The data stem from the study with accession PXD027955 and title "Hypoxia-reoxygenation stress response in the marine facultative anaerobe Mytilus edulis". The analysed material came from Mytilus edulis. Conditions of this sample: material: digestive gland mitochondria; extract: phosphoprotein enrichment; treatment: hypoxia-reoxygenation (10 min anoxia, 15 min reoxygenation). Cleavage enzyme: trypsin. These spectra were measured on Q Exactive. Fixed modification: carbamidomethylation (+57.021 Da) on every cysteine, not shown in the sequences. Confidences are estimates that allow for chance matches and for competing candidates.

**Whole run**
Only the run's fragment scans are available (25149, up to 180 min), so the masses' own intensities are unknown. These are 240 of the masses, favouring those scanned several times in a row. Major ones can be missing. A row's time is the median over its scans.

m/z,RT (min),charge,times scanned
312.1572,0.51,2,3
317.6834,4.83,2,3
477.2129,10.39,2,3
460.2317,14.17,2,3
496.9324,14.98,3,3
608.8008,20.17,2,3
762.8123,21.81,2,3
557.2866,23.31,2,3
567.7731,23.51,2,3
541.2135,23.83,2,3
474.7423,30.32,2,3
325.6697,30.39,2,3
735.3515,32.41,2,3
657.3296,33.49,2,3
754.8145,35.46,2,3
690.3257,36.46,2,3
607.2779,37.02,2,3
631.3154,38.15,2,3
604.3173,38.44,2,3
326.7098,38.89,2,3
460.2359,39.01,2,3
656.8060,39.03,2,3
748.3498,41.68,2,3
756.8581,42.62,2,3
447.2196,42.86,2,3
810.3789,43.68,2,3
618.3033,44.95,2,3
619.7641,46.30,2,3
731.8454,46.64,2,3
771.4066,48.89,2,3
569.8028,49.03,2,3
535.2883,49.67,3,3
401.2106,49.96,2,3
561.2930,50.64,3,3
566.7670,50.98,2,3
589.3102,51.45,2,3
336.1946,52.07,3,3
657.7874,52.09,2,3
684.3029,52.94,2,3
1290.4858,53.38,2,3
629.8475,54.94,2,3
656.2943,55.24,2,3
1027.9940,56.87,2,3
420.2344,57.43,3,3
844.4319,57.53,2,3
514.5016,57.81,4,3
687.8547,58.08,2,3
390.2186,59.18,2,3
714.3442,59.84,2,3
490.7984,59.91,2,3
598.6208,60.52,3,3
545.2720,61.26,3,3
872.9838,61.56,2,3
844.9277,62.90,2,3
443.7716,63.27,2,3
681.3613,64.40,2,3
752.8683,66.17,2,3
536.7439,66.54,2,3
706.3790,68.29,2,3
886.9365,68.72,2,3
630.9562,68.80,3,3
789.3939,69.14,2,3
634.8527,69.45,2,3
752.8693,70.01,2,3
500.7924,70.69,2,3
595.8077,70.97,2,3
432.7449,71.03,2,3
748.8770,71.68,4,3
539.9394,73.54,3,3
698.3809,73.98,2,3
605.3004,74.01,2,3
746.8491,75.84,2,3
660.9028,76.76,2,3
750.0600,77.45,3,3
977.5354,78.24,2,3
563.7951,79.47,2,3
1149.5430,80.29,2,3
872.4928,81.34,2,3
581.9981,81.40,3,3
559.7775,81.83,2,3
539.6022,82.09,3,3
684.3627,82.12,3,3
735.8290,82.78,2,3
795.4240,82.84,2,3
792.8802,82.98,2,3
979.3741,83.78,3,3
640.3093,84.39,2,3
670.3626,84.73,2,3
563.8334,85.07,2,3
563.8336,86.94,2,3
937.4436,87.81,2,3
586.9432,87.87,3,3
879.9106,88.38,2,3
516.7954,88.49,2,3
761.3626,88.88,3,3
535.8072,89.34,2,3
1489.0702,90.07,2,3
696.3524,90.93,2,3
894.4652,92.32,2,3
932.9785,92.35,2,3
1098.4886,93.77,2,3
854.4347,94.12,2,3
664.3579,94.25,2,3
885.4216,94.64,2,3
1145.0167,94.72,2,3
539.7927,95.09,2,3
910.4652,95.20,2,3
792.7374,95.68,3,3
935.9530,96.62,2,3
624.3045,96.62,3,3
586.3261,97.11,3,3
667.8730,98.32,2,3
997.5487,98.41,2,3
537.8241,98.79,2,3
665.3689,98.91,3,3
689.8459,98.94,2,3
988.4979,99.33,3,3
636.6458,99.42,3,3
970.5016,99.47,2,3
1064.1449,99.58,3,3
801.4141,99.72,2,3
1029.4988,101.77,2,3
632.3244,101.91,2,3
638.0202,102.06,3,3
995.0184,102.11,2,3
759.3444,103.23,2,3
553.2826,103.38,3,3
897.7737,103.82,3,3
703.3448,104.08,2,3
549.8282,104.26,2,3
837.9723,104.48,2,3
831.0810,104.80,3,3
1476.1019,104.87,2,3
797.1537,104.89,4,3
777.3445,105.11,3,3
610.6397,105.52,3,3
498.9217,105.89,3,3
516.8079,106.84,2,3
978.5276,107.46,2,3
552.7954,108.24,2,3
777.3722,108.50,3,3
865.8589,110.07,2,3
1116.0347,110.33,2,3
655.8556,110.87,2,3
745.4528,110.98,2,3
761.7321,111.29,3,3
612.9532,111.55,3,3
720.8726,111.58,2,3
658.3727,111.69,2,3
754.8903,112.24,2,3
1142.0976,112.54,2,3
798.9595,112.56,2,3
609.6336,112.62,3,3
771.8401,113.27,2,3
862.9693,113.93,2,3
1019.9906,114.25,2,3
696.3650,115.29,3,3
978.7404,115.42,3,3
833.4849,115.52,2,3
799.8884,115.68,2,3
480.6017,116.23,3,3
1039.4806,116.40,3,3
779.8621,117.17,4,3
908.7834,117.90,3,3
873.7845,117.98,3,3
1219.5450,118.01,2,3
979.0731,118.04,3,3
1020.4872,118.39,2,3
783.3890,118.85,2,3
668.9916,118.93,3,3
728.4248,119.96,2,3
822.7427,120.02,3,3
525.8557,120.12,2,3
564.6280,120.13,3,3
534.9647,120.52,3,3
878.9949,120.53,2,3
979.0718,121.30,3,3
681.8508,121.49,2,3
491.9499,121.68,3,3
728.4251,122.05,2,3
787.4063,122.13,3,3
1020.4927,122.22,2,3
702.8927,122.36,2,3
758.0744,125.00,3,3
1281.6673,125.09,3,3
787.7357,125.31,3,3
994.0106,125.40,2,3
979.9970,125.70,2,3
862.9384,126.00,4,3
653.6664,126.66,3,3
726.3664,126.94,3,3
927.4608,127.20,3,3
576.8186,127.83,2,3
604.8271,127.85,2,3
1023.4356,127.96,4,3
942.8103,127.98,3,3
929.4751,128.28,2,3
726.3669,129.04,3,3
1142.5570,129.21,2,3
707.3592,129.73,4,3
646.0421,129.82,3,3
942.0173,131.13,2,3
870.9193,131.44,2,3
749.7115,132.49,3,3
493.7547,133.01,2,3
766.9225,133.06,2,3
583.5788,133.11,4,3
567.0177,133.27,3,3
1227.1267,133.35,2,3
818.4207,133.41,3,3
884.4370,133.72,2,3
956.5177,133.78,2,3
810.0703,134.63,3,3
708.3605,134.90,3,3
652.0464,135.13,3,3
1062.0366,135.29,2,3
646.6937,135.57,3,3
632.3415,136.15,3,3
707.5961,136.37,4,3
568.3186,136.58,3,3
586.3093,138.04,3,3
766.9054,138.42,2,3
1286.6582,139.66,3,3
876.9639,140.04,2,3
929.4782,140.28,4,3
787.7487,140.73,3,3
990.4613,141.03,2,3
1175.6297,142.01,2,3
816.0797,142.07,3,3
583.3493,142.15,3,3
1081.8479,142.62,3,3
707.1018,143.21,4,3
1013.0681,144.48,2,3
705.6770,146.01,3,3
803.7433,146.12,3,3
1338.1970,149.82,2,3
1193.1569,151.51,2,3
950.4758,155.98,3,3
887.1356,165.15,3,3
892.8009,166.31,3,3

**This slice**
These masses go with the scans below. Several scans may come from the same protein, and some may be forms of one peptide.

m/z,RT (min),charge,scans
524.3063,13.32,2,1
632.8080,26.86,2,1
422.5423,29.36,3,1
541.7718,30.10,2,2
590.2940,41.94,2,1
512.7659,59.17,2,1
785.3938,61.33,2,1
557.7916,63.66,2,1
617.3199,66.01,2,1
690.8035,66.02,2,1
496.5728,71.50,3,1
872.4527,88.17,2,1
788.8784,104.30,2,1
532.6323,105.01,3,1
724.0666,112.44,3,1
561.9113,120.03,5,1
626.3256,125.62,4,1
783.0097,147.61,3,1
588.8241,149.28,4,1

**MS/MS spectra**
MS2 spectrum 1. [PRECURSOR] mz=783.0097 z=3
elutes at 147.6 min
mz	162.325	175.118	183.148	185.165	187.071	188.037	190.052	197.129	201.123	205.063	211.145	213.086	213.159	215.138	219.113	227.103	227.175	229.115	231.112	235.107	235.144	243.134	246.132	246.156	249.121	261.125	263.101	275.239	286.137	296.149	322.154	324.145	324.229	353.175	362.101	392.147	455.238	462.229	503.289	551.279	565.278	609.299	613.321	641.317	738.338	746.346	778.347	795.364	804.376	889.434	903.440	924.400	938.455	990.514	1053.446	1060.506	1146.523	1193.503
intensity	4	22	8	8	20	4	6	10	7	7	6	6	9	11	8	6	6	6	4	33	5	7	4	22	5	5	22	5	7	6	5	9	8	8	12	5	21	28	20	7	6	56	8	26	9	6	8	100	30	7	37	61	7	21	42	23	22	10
Interpreted peaks: none
Sequence: unidentified

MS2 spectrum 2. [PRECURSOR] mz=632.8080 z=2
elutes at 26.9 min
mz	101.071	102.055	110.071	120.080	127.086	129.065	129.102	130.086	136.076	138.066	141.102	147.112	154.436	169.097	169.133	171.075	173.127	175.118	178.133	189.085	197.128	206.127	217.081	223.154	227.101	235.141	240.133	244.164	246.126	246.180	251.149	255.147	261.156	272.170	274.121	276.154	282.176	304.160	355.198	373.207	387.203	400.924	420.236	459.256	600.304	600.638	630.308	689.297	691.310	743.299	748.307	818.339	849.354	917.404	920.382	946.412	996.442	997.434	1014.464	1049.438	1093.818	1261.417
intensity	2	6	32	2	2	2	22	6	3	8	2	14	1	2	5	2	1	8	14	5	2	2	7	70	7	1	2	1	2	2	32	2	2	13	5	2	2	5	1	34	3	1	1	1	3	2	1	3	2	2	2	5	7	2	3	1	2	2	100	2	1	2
Interpreted peaks:
Imm-Q: 101.071
Imm-E: 102.055
Imm-H: 110.071
int. PV-CO: 169.133
y1: 175.118
int. PV: 197.128
a2: 223.154
int. EP: 227.101
b2: 251.149
y2-NH3: 255.147
y2: 272.170
y5: 689.297
int. PVECQE: 743.299
y6: 818.339
y7: 917.404
y8-H2O: 996.442
y8-NH3: 997.434
y8: 1014.464
Sequence: HIPVECQEPR
Posterior probability: 99%
Competing matches: nothing close

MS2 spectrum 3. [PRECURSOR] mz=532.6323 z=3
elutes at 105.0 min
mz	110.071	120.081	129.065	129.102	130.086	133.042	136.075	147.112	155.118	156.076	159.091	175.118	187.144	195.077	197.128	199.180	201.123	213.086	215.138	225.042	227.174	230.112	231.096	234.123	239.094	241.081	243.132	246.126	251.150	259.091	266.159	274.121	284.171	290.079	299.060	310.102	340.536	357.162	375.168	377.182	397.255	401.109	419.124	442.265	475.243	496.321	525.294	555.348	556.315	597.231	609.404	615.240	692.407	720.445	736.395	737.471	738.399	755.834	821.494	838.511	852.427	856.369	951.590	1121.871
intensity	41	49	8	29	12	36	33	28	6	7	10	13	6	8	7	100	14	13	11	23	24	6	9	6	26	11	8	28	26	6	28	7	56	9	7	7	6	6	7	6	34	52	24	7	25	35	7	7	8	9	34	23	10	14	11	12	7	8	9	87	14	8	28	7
Interpreted peaks:
Imm-H: 110.071
y1-H2O: 129.102
y1-NH3: 130.086
Imm-C(cam): 133.042
y1: 147.112
int. IT-CO: 187.144
int. IT-H2O: 197.128
a2: 199.180
int. IT: 215.138
b2: 227.174
int. TQ: 230.112
int. EE-CO: 231.096
int. EE-H2O: 241.081
int. IE: 243.132
int. CI-CO: 246.126
int. LH: 251.150
int. EE: 259.091
y2-H2O: 266.159
int. CI: 274.121
y2: 284.171
int. EC: 290.079
int. CIT: 375.168
y3: 397.255
int. EEC-H2O: 401.109
int. EEC: 419.124
int. TQIV: 442.265
y4: 496.321
y9(2+): 556.315
y5: 609.404
y7: 838.511
y8: 951.590
Sequence: LIEECITQIVLHK
Posterior probability: 99%
Competing matches: nothing close

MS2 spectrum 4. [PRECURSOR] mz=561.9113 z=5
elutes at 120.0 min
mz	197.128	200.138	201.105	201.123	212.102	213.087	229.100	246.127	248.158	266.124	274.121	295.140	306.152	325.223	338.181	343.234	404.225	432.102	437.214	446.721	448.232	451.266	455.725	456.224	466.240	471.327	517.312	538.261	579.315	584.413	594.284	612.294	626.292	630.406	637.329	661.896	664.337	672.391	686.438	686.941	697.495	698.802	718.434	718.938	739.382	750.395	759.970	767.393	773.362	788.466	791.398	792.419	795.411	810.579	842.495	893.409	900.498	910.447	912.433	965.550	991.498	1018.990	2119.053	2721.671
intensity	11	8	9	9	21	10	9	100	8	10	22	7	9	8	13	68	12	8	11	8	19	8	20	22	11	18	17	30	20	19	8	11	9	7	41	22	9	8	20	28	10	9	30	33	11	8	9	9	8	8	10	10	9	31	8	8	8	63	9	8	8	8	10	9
Interpreted peaks:
int. PV: 197.128
int. VT: 201.123
int. PN: 212.102
int. DP: 213.087
a2: 246.127
b2: 274.121
b5(2+): 306.152
y3-H2O: 325.223
int. VTH: 338.181
y3: 343.234
int. HLAD: 437.214
b8-H2O(2+): 446.721
int. IVTH: 451.266
b8(2+): 455.725
b4-H2O: 456.224
y4: 471.327
y5: 584.413
y11(2+): 661.896
y12-CH4SO(2+): 686.438
y12-CH4SO(2+) isotope: 686.941
y6: 697.495
y12(2+): 718.434
y12(2+) isotope: 718.938
b7: 795.411
y7: 810.579
y14(2+): 842.495
b8: 910.447
Sequence: CIVTHLADPNTFLM[Oxidation]DHLLLLKPVK as its M+1 isotope
Posterior probability: 90%
Competing matches: CIVTHLADPN[Deamidated]TFLM[Oxidation]DHLLLLKPVK - 5%
The 1 Da shift has two readings: isotope or deamidation.

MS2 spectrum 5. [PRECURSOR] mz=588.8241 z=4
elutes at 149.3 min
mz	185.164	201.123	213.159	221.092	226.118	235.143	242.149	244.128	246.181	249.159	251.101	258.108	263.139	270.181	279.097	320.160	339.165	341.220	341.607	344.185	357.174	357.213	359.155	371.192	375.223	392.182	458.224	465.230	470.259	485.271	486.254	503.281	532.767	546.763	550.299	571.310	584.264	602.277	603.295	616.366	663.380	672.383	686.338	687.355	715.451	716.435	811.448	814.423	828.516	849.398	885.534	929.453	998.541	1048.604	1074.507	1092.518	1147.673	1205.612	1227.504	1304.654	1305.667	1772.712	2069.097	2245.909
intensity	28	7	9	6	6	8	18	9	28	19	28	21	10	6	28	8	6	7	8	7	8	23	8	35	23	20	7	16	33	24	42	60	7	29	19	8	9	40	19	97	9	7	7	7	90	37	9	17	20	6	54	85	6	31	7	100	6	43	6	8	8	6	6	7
Interpreted peaks:
int. IV-CO: 185.164
int. IV: 213.159
int. YG: 221.092
b3-H2O: 226.118
int. VY-CO: 235.143
int. IQ: 242.149
b3: 244.128
y2: 246.181
int. DY-CO: 251.101
int. QE: 258.108
int. VY: 263.139
int. GIV: 270.181
int. DY: 279.097
int. VYG: 320.160
int. QEV-H2O: 339.165
int. VIQ: 341.220
int. QEV: 357.174
y3-H2O: 357.213
b4: 359.155
int. IQE: 371.192
y3: 375.223
int. DYI: 392.182
int. VDKD: 458.224
b9(2+): 465.230
int. VIQE: 470.259
y4-H2O: 485.271
y4-NH3: 486.254
y4: 503.281
b10(2+): 546.763
b6-H2O: 584.264
b6: 602.277
y5: 616.366
b8: 814.423
y7: 828.516
y8: 885.534
b9: 929.453
y9: 1048.604
b10-H2O: 1074.507
b10: 1092.518
y10: 1147.673
b11: 1205.612
Sequence: SGVDKDIVDYIVYGIVIQEVK
Posterior probability: 99%
Competing matches: nothing close

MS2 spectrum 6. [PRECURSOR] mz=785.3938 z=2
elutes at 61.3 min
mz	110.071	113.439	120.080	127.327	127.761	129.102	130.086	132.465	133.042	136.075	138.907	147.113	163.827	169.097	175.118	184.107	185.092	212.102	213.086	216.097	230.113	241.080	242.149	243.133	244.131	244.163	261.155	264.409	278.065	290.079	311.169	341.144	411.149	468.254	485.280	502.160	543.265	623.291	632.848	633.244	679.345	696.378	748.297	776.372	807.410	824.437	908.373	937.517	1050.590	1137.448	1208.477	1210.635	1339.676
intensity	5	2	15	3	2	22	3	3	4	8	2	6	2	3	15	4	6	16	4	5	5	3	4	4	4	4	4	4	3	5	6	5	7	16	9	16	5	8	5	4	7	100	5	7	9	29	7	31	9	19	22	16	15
Interpreted peaks:
Imm-C(cam): 133.042
y1: 175.118
b2-H2O: 212.102
b2-NH3: 213.086
b2: 230.113
int. LQ: 242.149
int. EC: 290.079
int. PNV: 311.169
b3-H2O: 341.144
y4-NH3: 468.254
y4: 485.280
b4-NH3: 502.160
y6-NH3: 679.345
y6: 696.378
p-NH3(2+): 776.372
y7-NH3: 807.410
y7: 824.437
y8: 937.517
y9: 1050.590
y10: 1210.635
y11: 1339.676
Sequence: QTECLLQPNPNVR as its M+1 isotope
Posterior probability: 99%
Competing matches: nothing close

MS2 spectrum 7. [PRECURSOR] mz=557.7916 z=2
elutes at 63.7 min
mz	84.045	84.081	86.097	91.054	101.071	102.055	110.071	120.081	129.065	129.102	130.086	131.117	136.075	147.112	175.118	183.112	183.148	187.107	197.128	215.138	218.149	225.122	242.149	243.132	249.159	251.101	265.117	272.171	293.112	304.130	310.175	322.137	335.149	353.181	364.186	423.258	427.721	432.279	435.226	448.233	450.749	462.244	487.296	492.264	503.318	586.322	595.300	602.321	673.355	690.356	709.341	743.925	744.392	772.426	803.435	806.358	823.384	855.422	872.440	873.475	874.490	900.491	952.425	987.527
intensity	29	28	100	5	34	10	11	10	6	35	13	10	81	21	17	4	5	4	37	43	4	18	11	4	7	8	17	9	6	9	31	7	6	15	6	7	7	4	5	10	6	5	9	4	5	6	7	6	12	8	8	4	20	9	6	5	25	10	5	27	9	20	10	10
Interpreted peaks:
Imm-E-H2O: 84.045
Imm-K-NH3: 84.081
Imm-L/I: 86.097
Imm-Q: 101.071
a1: 102.055
y1-H2O: 129.102
y1-NH3: 130.086
Imm-Y: 136.075
y1: 147.112
a2: 215.138
b2-H2O: 225.122
int. LQ: 242.149
b2: 243.132
int. SY: 251.101
int. ASY-H2O: 304.130
y2: 310.175
int. ASY: 322.137
b3-H2O: 353.181
y6-NH3(2+): 364.186
y3: 423.258
y7-H2O(2+): 427.721
y4: 586.322
y5: 673.355
y6: 744.392
y7-NH3: 855.422
Sequence: ELQASYIYK
Posterior probability: 99%
Competing matches: nothing close

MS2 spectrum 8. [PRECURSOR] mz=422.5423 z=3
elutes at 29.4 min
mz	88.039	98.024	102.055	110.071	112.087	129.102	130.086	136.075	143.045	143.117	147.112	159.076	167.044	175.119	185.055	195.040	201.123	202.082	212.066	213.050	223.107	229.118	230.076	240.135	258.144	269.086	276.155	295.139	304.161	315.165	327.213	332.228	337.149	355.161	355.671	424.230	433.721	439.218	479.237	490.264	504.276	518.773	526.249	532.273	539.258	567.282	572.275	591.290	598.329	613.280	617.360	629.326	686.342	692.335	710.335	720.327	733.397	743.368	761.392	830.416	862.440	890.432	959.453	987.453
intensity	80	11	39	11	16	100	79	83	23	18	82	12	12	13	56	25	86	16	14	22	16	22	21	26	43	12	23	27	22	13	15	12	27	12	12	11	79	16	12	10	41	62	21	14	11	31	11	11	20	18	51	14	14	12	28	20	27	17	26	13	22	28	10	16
Interpreted peaks:
a1: 88.039
Imm-E: 102.055
Imm-R-NH3: 112.087
y1-H2O: 129.102
y1-NH3: 130.086
Imm-Y: 136.075
y1: 147.112
a2: 202.082
b2-H2O: 212.066
b2-NH3: 213.050
b2: 230.076
y2-H2O: 258.144
b3-H2O: 269.086
y2: 276.155
int. GIR: 327.213
y6(2+): 355.671
y7(2+): 433.721
y3: 439.218
y8(2+): 490.264
y9(2+): 518.773
y4: 526.249
b5-NH3: 539.258
y10-NH3(2+): 567.282
y5: 613.280
y6: 710.335
Sequence: DNGIRPSSYEK
Posterior probability: 99%
Competing matches: nothing close

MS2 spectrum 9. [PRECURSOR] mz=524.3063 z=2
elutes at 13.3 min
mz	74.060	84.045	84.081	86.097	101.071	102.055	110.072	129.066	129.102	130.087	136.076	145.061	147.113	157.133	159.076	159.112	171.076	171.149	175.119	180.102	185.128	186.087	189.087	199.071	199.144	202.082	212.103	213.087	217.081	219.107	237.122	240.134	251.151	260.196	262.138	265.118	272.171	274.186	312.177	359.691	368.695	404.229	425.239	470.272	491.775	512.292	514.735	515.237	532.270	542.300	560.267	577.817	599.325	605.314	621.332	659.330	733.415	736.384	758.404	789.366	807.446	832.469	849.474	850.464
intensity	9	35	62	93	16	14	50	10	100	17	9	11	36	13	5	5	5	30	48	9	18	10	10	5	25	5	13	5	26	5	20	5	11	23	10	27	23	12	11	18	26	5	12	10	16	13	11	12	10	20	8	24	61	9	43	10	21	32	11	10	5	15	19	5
Interpreted peaks:
Imm-L/I: 86.097
Imm-H: 110.072
a2: 171.149
y1: 175.119
b2: 199.144
y2: 312.177
y6-H2O(2+): 359.691
y6(2+): 368.695
y7(2+): 425.239
y4: 512.292
y5: 599.325
y6: 736.384
y7: 849.474
Sequence: VVIHSSIHR
Posterior probability: 99%
Competing matches: nothing close

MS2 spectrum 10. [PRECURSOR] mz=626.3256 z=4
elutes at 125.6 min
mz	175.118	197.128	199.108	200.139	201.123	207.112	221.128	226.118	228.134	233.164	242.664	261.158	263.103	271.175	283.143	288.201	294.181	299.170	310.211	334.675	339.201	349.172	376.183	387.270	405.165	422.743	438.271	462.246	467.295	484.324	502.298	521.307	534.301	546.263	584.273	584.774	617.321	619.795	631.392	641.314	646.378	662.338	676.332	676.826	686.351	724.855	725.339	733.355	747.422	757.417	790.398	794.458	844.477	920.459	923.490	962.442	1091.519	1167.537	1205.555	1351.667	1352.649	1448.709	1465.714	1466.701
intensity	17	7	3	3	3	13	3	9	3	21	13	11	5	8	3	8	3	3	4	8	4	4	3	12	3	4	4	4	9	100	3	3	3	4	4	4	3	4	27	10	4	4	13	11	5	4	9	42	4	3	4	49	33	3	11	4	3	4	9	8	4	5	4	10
Interpreted peaks:
y1: 175.118
int. PV: 197.128
int. NL-CO: 200.139
int. NL: 228.134
a2: 233.164
y4(2+): 242.664
b2: 261.158
int. FD: 263.103
y2-NH3: 271.175
y2: 288.201
int. NLA: 299.170
int. PVL: 310.211
b3: 376.183
y3: 387.270
y7(2+): 462.246
y4-NH3: 467.295
y4: 484.324
b9(2+): 584.273
b9(2+) isotope: 584.774
y5: 631.392
b11(2+): 676.332
b12(2+): 733.355
y6: 794.458
y7: 923.490
b9: 1167.537
b11: 1351.667
b12: 1465.714
Sequence: IFDKDDRYNLANIEYFPVLR as its M+1 isotope
Posterior probability: 98%
Competing matches: nothing close

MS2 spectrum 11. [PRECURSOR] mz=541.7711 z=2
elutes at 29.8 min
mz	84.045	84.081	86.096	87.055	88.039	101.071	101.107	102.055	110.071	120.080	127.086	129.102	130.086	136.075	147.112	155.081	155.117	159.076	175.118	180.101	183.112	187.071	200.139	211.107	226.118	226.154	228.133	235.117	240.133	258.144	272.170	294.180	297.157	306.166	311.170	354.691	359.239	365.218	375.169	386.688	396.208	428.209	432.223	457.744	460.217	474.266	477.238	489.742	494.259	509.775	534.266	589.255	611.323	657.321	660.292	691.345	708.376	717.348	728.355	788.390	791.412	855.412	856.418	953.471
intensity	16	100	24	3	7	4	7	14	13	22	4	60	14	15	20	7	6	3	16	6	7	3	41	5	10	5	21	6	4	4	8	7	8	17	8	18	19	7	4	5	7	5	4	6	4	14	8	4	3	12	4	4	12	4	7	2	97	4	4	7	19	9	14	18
Interpreted peaks:
Imm-L/I: 86.096
a1: 87.055
Imm-D: 88.039
Imm-H: 110.071
y1: 175.118
a2: 200.139
b2-NH3: 211.107
b2: 228.133
y5-H2O(2+): 297.157
y5(2+): 306.166
b3-CH4SO: 311.170
y6(2+): 354.691
y3: 359.239
b3: 375.169
y7-CH4SO(2+): 396.208
y7(2+): 428.209
y4: 474.266
p-CH4SO(2+): 509.775
int. PHDLA: 534.266
y5: 611.323
y6-NH3: 691.345
y6: 708.376
y7-CH4SO: 791.412
y7: 855.412
Sequence: NLM[Oxidation]PHDLAR
Posterior probability: 90%
Competing matches: nothing close
Apparently also in the isolation window: KPGAAYEAFK (2+), giving y1 147.112, b2 226.154, y2 294.180, y3 365.218, y4 494.259, y5 657.321, y6 728.355, b8 788.390, y8 856.418, y9 953.471

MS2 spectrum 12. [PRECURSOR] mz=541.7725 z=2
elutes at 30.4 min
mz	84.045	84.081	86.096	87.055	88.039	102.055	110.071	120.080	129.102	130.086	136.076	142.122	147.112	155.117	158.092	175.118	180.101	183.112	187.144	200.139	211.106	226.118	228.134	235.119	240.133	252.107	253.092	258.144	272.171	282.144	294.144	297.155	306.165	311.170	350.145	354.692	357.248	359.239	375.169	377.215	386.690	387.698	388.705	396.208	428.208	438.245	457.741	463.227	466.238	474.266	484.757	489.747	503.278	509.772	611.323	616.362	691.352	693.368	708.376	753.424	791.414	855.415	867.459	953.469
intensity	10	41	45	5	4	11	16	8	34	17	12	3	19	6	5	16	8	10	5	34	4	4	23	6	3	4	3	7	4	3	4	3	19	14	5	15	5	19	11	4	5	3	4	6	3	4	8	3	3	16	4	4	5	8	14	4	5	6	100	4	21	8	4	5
Same precursor as scan 11. The peaks in common include that scan's y3, y4, y5, y5(2+), y6, y6(2+), y7 and y7(2+).
Interpreted peaks:
Imm-L/I: 86.096
a1: 87.055
Imm-D: 88.039
Imm-H: 110.071
y1-NH3: 158.092
y1: 175.118
a2: 200.139
b2-NH3: 211.106
b2: 228.134
int. PH: 235.119
int. HD: 253.092
y5(2+): 306.165
b3-CH4SO: 311.170
int. PHD: 350.145
y6(2+): 354.692
y3: 359.239
b3: 375.169
y7-CH4SO(2+): 396.208
y7(2+): 428.208
int. PHDL: 463.227
y4: 474.266
p-CH4SO(2+): 509.772
y5: 611.323
y6-NH3: 691.352
y6: 708.376
y7-CH4SO: 791.414
y7: 855.415
Sequence: NLM[Oxidation]PHDLAR
Posterior probability: 99%
Competing matches: nothing close

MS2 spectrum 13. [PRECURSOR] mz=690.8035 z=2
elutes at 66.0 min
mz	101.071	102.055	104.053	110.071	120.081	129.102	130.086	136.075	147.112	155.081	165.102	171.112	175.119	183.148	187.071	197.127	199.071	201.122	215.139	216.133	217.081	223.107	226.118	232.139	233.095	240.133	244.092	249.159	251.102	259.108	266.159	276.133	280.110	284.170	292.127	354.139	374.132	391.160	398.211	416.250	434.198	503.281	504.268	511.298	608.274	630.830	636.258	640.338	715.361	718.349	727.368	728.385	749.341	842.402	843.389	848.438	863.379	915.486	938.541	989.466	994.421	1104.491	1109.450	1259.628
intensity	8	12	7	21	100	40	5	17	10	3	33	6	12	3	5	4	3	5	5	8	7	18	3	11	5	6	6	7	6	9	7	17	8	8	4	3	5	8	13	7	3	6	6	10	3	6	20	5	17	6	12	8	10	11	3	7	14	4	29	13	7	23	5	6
Interpreted peaks:
Imm-M: 104.053
b2: 171.112
y1: 175.119
y2: 232.139
y4: 434.198
y6: 636.258
y7: 749.341
y8: 863.379
y9: 994.421
y10: 1109.450
Sequence: LGTDMNLSDSDGR
Posterior probability: 90%
Competing matches: nothing close

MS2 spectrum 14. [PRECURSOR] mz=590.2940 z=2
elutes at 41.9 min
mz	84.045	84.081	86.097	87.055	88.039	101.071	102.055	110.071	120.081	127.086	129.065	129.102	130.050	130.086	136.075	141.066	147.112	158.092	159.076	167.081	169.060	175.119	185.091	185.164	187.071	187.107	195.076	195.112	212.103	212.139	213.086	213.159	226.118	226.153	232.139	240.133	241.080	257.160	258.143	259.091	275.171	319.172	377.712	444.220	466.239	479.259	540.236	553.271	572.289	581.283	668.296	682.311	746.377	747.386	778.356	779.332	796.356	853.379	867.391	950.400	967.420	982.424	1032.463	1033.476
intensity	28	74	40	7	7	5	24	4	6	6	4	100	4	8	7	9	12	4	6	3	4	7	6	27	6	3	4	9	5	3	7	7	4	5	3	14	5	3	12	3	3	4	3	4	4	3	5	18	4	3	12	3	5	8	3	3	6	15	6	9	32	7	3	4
Interpreted peaks:
Imm-Q-NH3: 84.045
Imm-L/I: 86.097
Imm-N: 87.055
Imm-D: 88.039
Imm-Q: 101.071
Imm-F: 120.081
y1-NH3: 158.092
y1: 175.119
a2: 185.164
b2: 213.159
y2: 232.139
y3: 319.172
y4: 466.239
y5: 553.271
p-H2O(2+): 581.283
y6: 668.296
y7-NH3: 779.332
y7: 796.356
y8: 853.379
y9-NH3: 950.400
y9: 967.420
Sequence: LVNGQDSFSGR
Posterior probability: 99%
Competing matches: nothing close

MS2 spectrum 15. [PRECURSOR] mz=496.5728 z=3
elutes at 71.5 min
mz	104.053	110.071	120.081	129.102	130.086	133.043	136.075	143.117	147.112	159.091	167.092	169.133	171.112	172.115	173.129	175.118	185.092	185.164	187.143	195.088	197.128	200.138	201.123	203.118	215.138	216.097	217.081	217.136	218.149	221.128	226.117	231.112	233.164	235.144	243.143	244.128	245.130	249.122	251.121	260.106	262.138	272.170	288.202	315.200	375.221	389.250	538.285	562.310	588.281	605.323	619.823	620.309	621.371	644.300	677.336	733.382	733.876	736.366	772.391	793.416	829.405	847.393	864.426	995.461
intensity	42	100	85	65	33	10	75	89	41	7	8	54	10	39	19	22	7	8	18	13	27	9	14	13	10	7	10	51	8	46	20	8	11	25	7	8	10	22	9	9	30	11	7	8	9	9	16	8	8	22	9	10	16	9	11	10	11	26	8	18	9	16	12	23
Interpreted peaks:
Imm-M: 104.053
Imm-F: 120.081
y1-H2O: 129.102
y1-NH3: 130.086
y1: 147.112
a2: 217.136
b2: 245.130
y3: 389.250
y5: 605.323
y6: 736.366
y7-NH3: 847.393
y7: 864.426
y8: 995.461
Sequence: MLTFMQMSENKK
Posterior probability: 99%
Competing matches: nothing close

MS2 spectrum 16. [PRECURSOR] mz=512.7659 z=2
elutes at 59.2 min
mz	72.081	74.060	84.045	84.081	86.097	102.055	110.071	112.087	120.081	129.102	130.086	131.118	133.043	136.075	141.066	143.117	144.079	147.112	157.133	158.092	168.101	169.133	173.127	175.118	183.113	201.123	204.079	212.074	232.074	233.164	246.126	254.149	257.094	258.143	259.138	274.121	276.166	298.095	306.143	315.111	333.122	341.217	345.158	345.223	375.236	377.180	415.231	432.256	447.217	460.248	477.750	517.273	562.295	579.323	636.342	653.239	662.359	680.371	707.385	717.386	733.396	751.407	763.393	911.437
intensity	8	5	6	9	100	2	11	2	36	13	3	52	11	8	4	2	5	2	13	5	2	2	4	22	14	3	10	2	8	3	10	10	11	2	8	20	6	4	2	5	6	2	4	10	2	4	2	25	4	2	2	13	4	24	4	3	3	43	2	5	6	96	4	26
Interpreted peaks:
Imm-V: 72.081
Imm-T: 74.060
Imm-L/I: 86.097
Imm-R-NH3: 112.087
Imm-F: 120.081
Imm-C(cam): 133.043
y1-NH3: 158.092
int. VT-CO: 173.127
y1: 175.118
int. VT-H2O: 183.113
int. VT: 201.123
int. CA-CO: 204.079
int. CA: 232.074
a2: 246.126
int. GVT: 258.143
y2-NH3: 259.138
b2: 274.121
y2: 276.166
int. TFG: 306.143
int. CAT-H2O: 315.111
int. CAT: 333.122
b3: 345.158
y3: 375.236
int. ATFG: 377.180
y4-NH3: 415.231
y4: 432.256
y8-H2O(2+): 447.217
y5-NH3: 562.295
y5: 579.323
y6-H2O: 662.359
y6: 680.371
y7-H2O: 733.396
y7: 751.407
y8: 911.437
Sequence: LCATFGVTR
Posterior probability: 99%
Competing matches: nothing close

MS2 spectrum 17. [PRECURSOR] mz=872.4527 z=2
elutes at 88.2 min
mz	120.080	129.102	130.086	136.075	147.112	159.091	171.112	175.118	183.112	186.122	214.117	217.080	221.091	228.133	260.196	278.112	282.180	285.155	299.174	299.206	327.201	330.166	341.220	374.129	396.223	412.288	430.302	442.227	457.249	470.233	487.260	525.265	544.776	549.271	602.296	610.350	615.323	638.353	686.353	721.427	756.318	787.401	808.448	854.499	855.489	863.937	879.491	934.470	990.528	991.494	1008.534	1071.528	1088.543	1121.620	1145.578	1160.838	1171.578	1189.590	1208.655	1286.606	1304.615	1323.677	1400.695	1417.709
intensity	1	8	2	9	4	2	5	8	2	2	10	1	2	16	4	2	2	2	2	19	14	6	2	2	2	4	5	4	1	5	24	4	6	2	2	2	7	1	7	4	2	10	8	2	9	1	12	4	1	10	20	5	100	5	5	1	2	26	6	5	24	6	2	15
Interpreted peaks:
Imm-F: 120.080
b2: 171.112
y1: 175.118
int. GGV: 214.117
int. DT: 217.080
b3: 228.133
a4: 299.206
b4: 327.201
int. LDT: 330.166
y4-NH3: 470.233
y4: 487.260
y10(2+): 544.776
y5: 615.323
b7-H2O: 638.353
y6: 686.353
y7: 787.401
p-NH3(2+): 863.937
y8: 934.470
y9: 991.494
y10: 1088.543
y11-H2O: 1171.578
y11: 1189.590
y12-H2O: 1286.606
y12: 1304.615
y13: 1417.709
Sequence: IGGVLDTPGFTAQPNTR
Posterior probability: 99%
Competing matches: nothing close

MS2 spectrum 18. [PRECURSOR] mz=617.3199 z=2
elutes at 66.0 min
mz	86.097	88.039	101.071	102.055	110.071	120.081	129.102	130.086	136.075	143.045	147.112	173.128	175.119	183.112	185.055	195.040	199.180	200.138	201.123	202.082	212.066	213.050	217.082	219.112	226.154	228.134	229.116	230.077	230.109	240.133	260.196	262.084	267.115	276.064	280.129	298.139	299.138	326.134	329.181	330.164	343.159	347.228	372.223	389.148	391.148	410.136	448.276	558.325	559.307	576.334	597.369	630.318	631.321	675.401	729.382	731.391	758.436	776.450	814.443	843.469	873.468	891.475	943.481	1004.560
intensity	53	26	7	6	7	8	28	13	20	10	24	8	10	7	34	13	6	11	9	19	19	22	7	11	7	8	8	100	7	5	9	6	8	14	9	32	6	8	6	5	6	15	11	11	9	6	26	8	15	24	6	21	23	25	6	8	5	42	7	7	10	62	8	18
Interpreted peaks:
Imm-L/I: 86.097
a1: 88.039
Imm-Q: 101.071
y1-H2O: 129.102
y1-NH3: 130.086
y1: 147.112
int. TV-CO: 173.128
int. TV-H2O: 183.112
int. NL-CO: 200.138
int. TV: 201.123
a2: 202.082
b2-H2O: 212.066
b2-NH3: 213.050
int. DT: 217.082
int. NL: 228.134
int. LD: 229.116
b2: 230.077
y2: 260.196
b3-NH3: 326.134
int. TVQ: 329.181
int. LDT: 330.164
b3: 343.159
y3: 347.228
y4: 448.276
y5-H2O: 558.325
y5-NH3: 559.307
y5: 576.334
y6: 675.401
y7-H2O: 758.436
y7: 776.450
y8-H2O: 873.468
y8: 891.475
y9: 1004.560
Sequence: DNLDTVQTSLK
Posterior probability: 99%
Competing matches: nothing close

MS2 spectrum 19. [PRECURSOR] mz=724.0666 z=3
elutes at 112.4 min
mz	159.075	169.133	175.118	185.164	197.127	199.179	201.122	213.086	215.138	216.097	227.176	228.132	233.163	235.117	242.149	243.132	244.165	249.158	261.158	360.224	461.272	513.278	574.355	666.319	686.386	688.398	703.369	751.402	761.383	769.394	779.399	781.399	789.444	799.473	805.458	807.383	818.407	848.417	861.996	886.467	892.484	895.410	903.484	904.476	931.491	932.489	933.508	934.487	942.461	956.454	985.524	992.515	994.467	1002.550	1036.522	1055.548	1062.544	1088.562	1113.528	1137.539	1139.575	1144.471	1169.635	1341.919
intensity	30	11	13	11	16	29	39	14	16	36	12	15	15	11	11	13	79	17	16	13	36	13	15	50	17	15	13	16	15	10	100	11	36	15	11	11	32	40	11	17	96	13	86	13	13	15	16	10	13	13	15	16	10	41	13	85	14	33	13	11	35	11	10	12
Interpreted peaks:
int. LT-H2O: 197.127
int. LL-CO: 199.179
int. LT: 215.138
int. NT: 216.097
int. LL: 227.176
int. NL: 228.132
y3: 360.224
y4: 461.272
y5: 574.355
b6: 666.319
y6: 688.398
b7-H2O: 761.383
b7: 779.399
y7: 789.444
y8-NH3: 886.467
b8: 892.484
y8: 903.484
y9-NH3: 985.524
y9: 1002.550
b9: 1055.548
Sequence: LAHQTDLLYLVNTNLTNVK
Posterior probability: 99%
Competing matches: nothing close

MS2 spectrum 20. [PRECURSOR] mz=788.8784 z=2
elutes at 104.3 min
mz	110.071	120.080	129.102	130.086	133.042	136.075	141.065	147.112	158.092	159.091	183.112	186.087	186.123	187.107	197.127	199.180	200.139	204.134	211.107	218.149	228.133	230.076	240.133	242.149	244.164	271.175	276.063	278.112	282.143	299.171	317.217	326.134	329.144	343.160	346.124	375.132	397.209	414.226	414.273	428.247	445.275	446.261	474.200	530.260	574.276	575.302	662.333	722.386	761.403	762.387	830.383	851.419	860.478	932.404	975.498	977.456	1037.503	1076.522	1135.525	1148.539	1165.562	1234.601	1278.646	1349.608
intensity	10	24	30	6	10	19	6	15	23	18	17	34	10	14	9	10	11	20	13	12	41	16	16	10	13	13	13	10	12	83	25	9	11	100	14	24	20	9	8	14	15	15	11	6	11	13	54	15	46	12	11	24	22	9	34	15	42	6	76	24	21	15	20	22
Interpreted peaks:
y1-H2O: 129.102
y1-NH3: 130.086
Imm-C(cam): 133.042
y1: 147.112
y2-H2O: 186.123
y2-NH3: 187.107
a2: 200.139
y2: 204.134
b2-NH3: 211.107
b2: 228.133
int. ND: 230.076
int. CD: 276.063
y3: 317.217
b3-NH3: 326.134
int. NDV: 329.144
b3: 343.160
int. SEE: 346.124
int. DVC: 375.132
y4-H2O: 428.247
y4: 446.261
int. VCDV: 474.200
y5: 575.302
y6: 662.333
y7: 761.403
y8: 860.478
y9: 975.498
y10: 1135.525
y11: 1234.601
y12: 1349.608
Sequence: LNDVCDVVSEELGK
Posterior probability: 99%
Competing matches: nothing close
Apparently also in the isolation window: NALLQWENYNLAK (2+), giving b2 186.087, y2 218.149, b3 299.171, y4 445.275, y7 851.419, y8 1037.503, y9 1165.562, y10 1278.646

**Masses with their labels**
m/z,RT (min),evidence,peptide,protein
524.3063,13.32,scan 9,VVIHSSIHR,EIF3M (A0A8S3PUC6)
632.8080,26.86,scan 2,HIPVECQEPR,SRCR domain-containing protein (A0A8S3T0M2)
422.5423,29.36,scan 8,DNGIRPSSYEK,acetyl-CoA C-acyltransferase (A0A8S3RL88)
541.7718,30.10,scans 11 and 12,NLM[Oxidation]PHDLAR,acetyl-CoA C-acyltransferase (A0A8S3RL88)
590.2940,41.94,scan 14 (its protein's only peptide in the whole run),LVNGQDSFSGR,DMBT1 (A0A8S3U250) (rests on one peptide)
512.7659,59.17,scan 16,LCATFGVTR,acetyl-CoA C-acyltransferase (A0A8S3RL88)
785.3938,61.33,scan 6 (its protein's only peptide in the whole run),QTECLLQPNPNVR as its M+1 isotope,SH3GLB1 (A0A8S3Q6M9) (rests on one peptide)
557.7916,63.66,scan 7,ELQASYIYK,Ferritin (A0A8S3RBE3)
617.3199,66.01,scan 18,DNLDTVQTSLK,EIF3M (A0A8S3PUC6)
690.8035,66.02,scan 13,LGTDMNLSDSDGR,Uncharacterized protein (A0A8S3VLH6)
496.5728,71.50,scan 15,MLTFMQMSENKK,EIF3M (A0A8S3PUC6)
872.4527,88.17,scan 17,IGGVLDTPGFTAQPNTR,SRCR domain-containing protein (A0A8S3T0M2)
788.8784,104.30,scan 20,LNDVCDVVSEELGK,Ferritin (A0A8S3RBE3)
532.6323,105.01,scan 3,LIEECITQIVLHK,DIAPH2 (A0A8S3TI76)
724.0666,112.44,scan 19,LAHQTDLLYLVNTNLTNVK,EIF3M (A0A8S3PUC6)
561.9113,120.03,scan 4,CIVTHLADPNTFLM[Oxidation]DHLLLLKPVK as its M+1 isotope,EIF3M (A0A8S3PUC6)
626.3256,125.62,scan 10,IFDKDDRYNLANIEYFPVLR as its M+1 isotope,SRCR domain-containing protein (A0A8S3T0M2)
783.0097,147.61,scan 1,unassigned,-
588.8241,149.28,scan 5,SGVDKDIVDYIVYGIVIQEVK,acetyl-CoA C-acyltransferase (A0A8S3RL88)

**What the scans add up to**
- Scans 2, 10 and 17: 3 peptides of SRCR domain-containing protein (MEDL_37371, A0A8S3T0M2). These scans cover residues 44-53, 787-806 and 832-848 of its 1239 residues.
- Scans 4, 9, 15, 18 and 19: 5 peptides of EIF3M (MEDL_783, A0A8S3PUC6). These scans cover residues 75-93, 152-175, 224-235, 277-285 and 304-314 of its 327 residues.
- Scans 5, 8, 11, 12 and 16: 4 peptides of acetyl-CoA C-acyltransferase (MEDL_21777, A0A8S3RL88). These scans cover residues 68-76, 86-106, 226-234 and 275-285 of its 446 residues.
- Scans 7 and 20: 2 peptides of Ferritin (MEDL_21004, A0A8S3RBE3). These scans cover residues 42-50 and 102-115 of its 223 residues.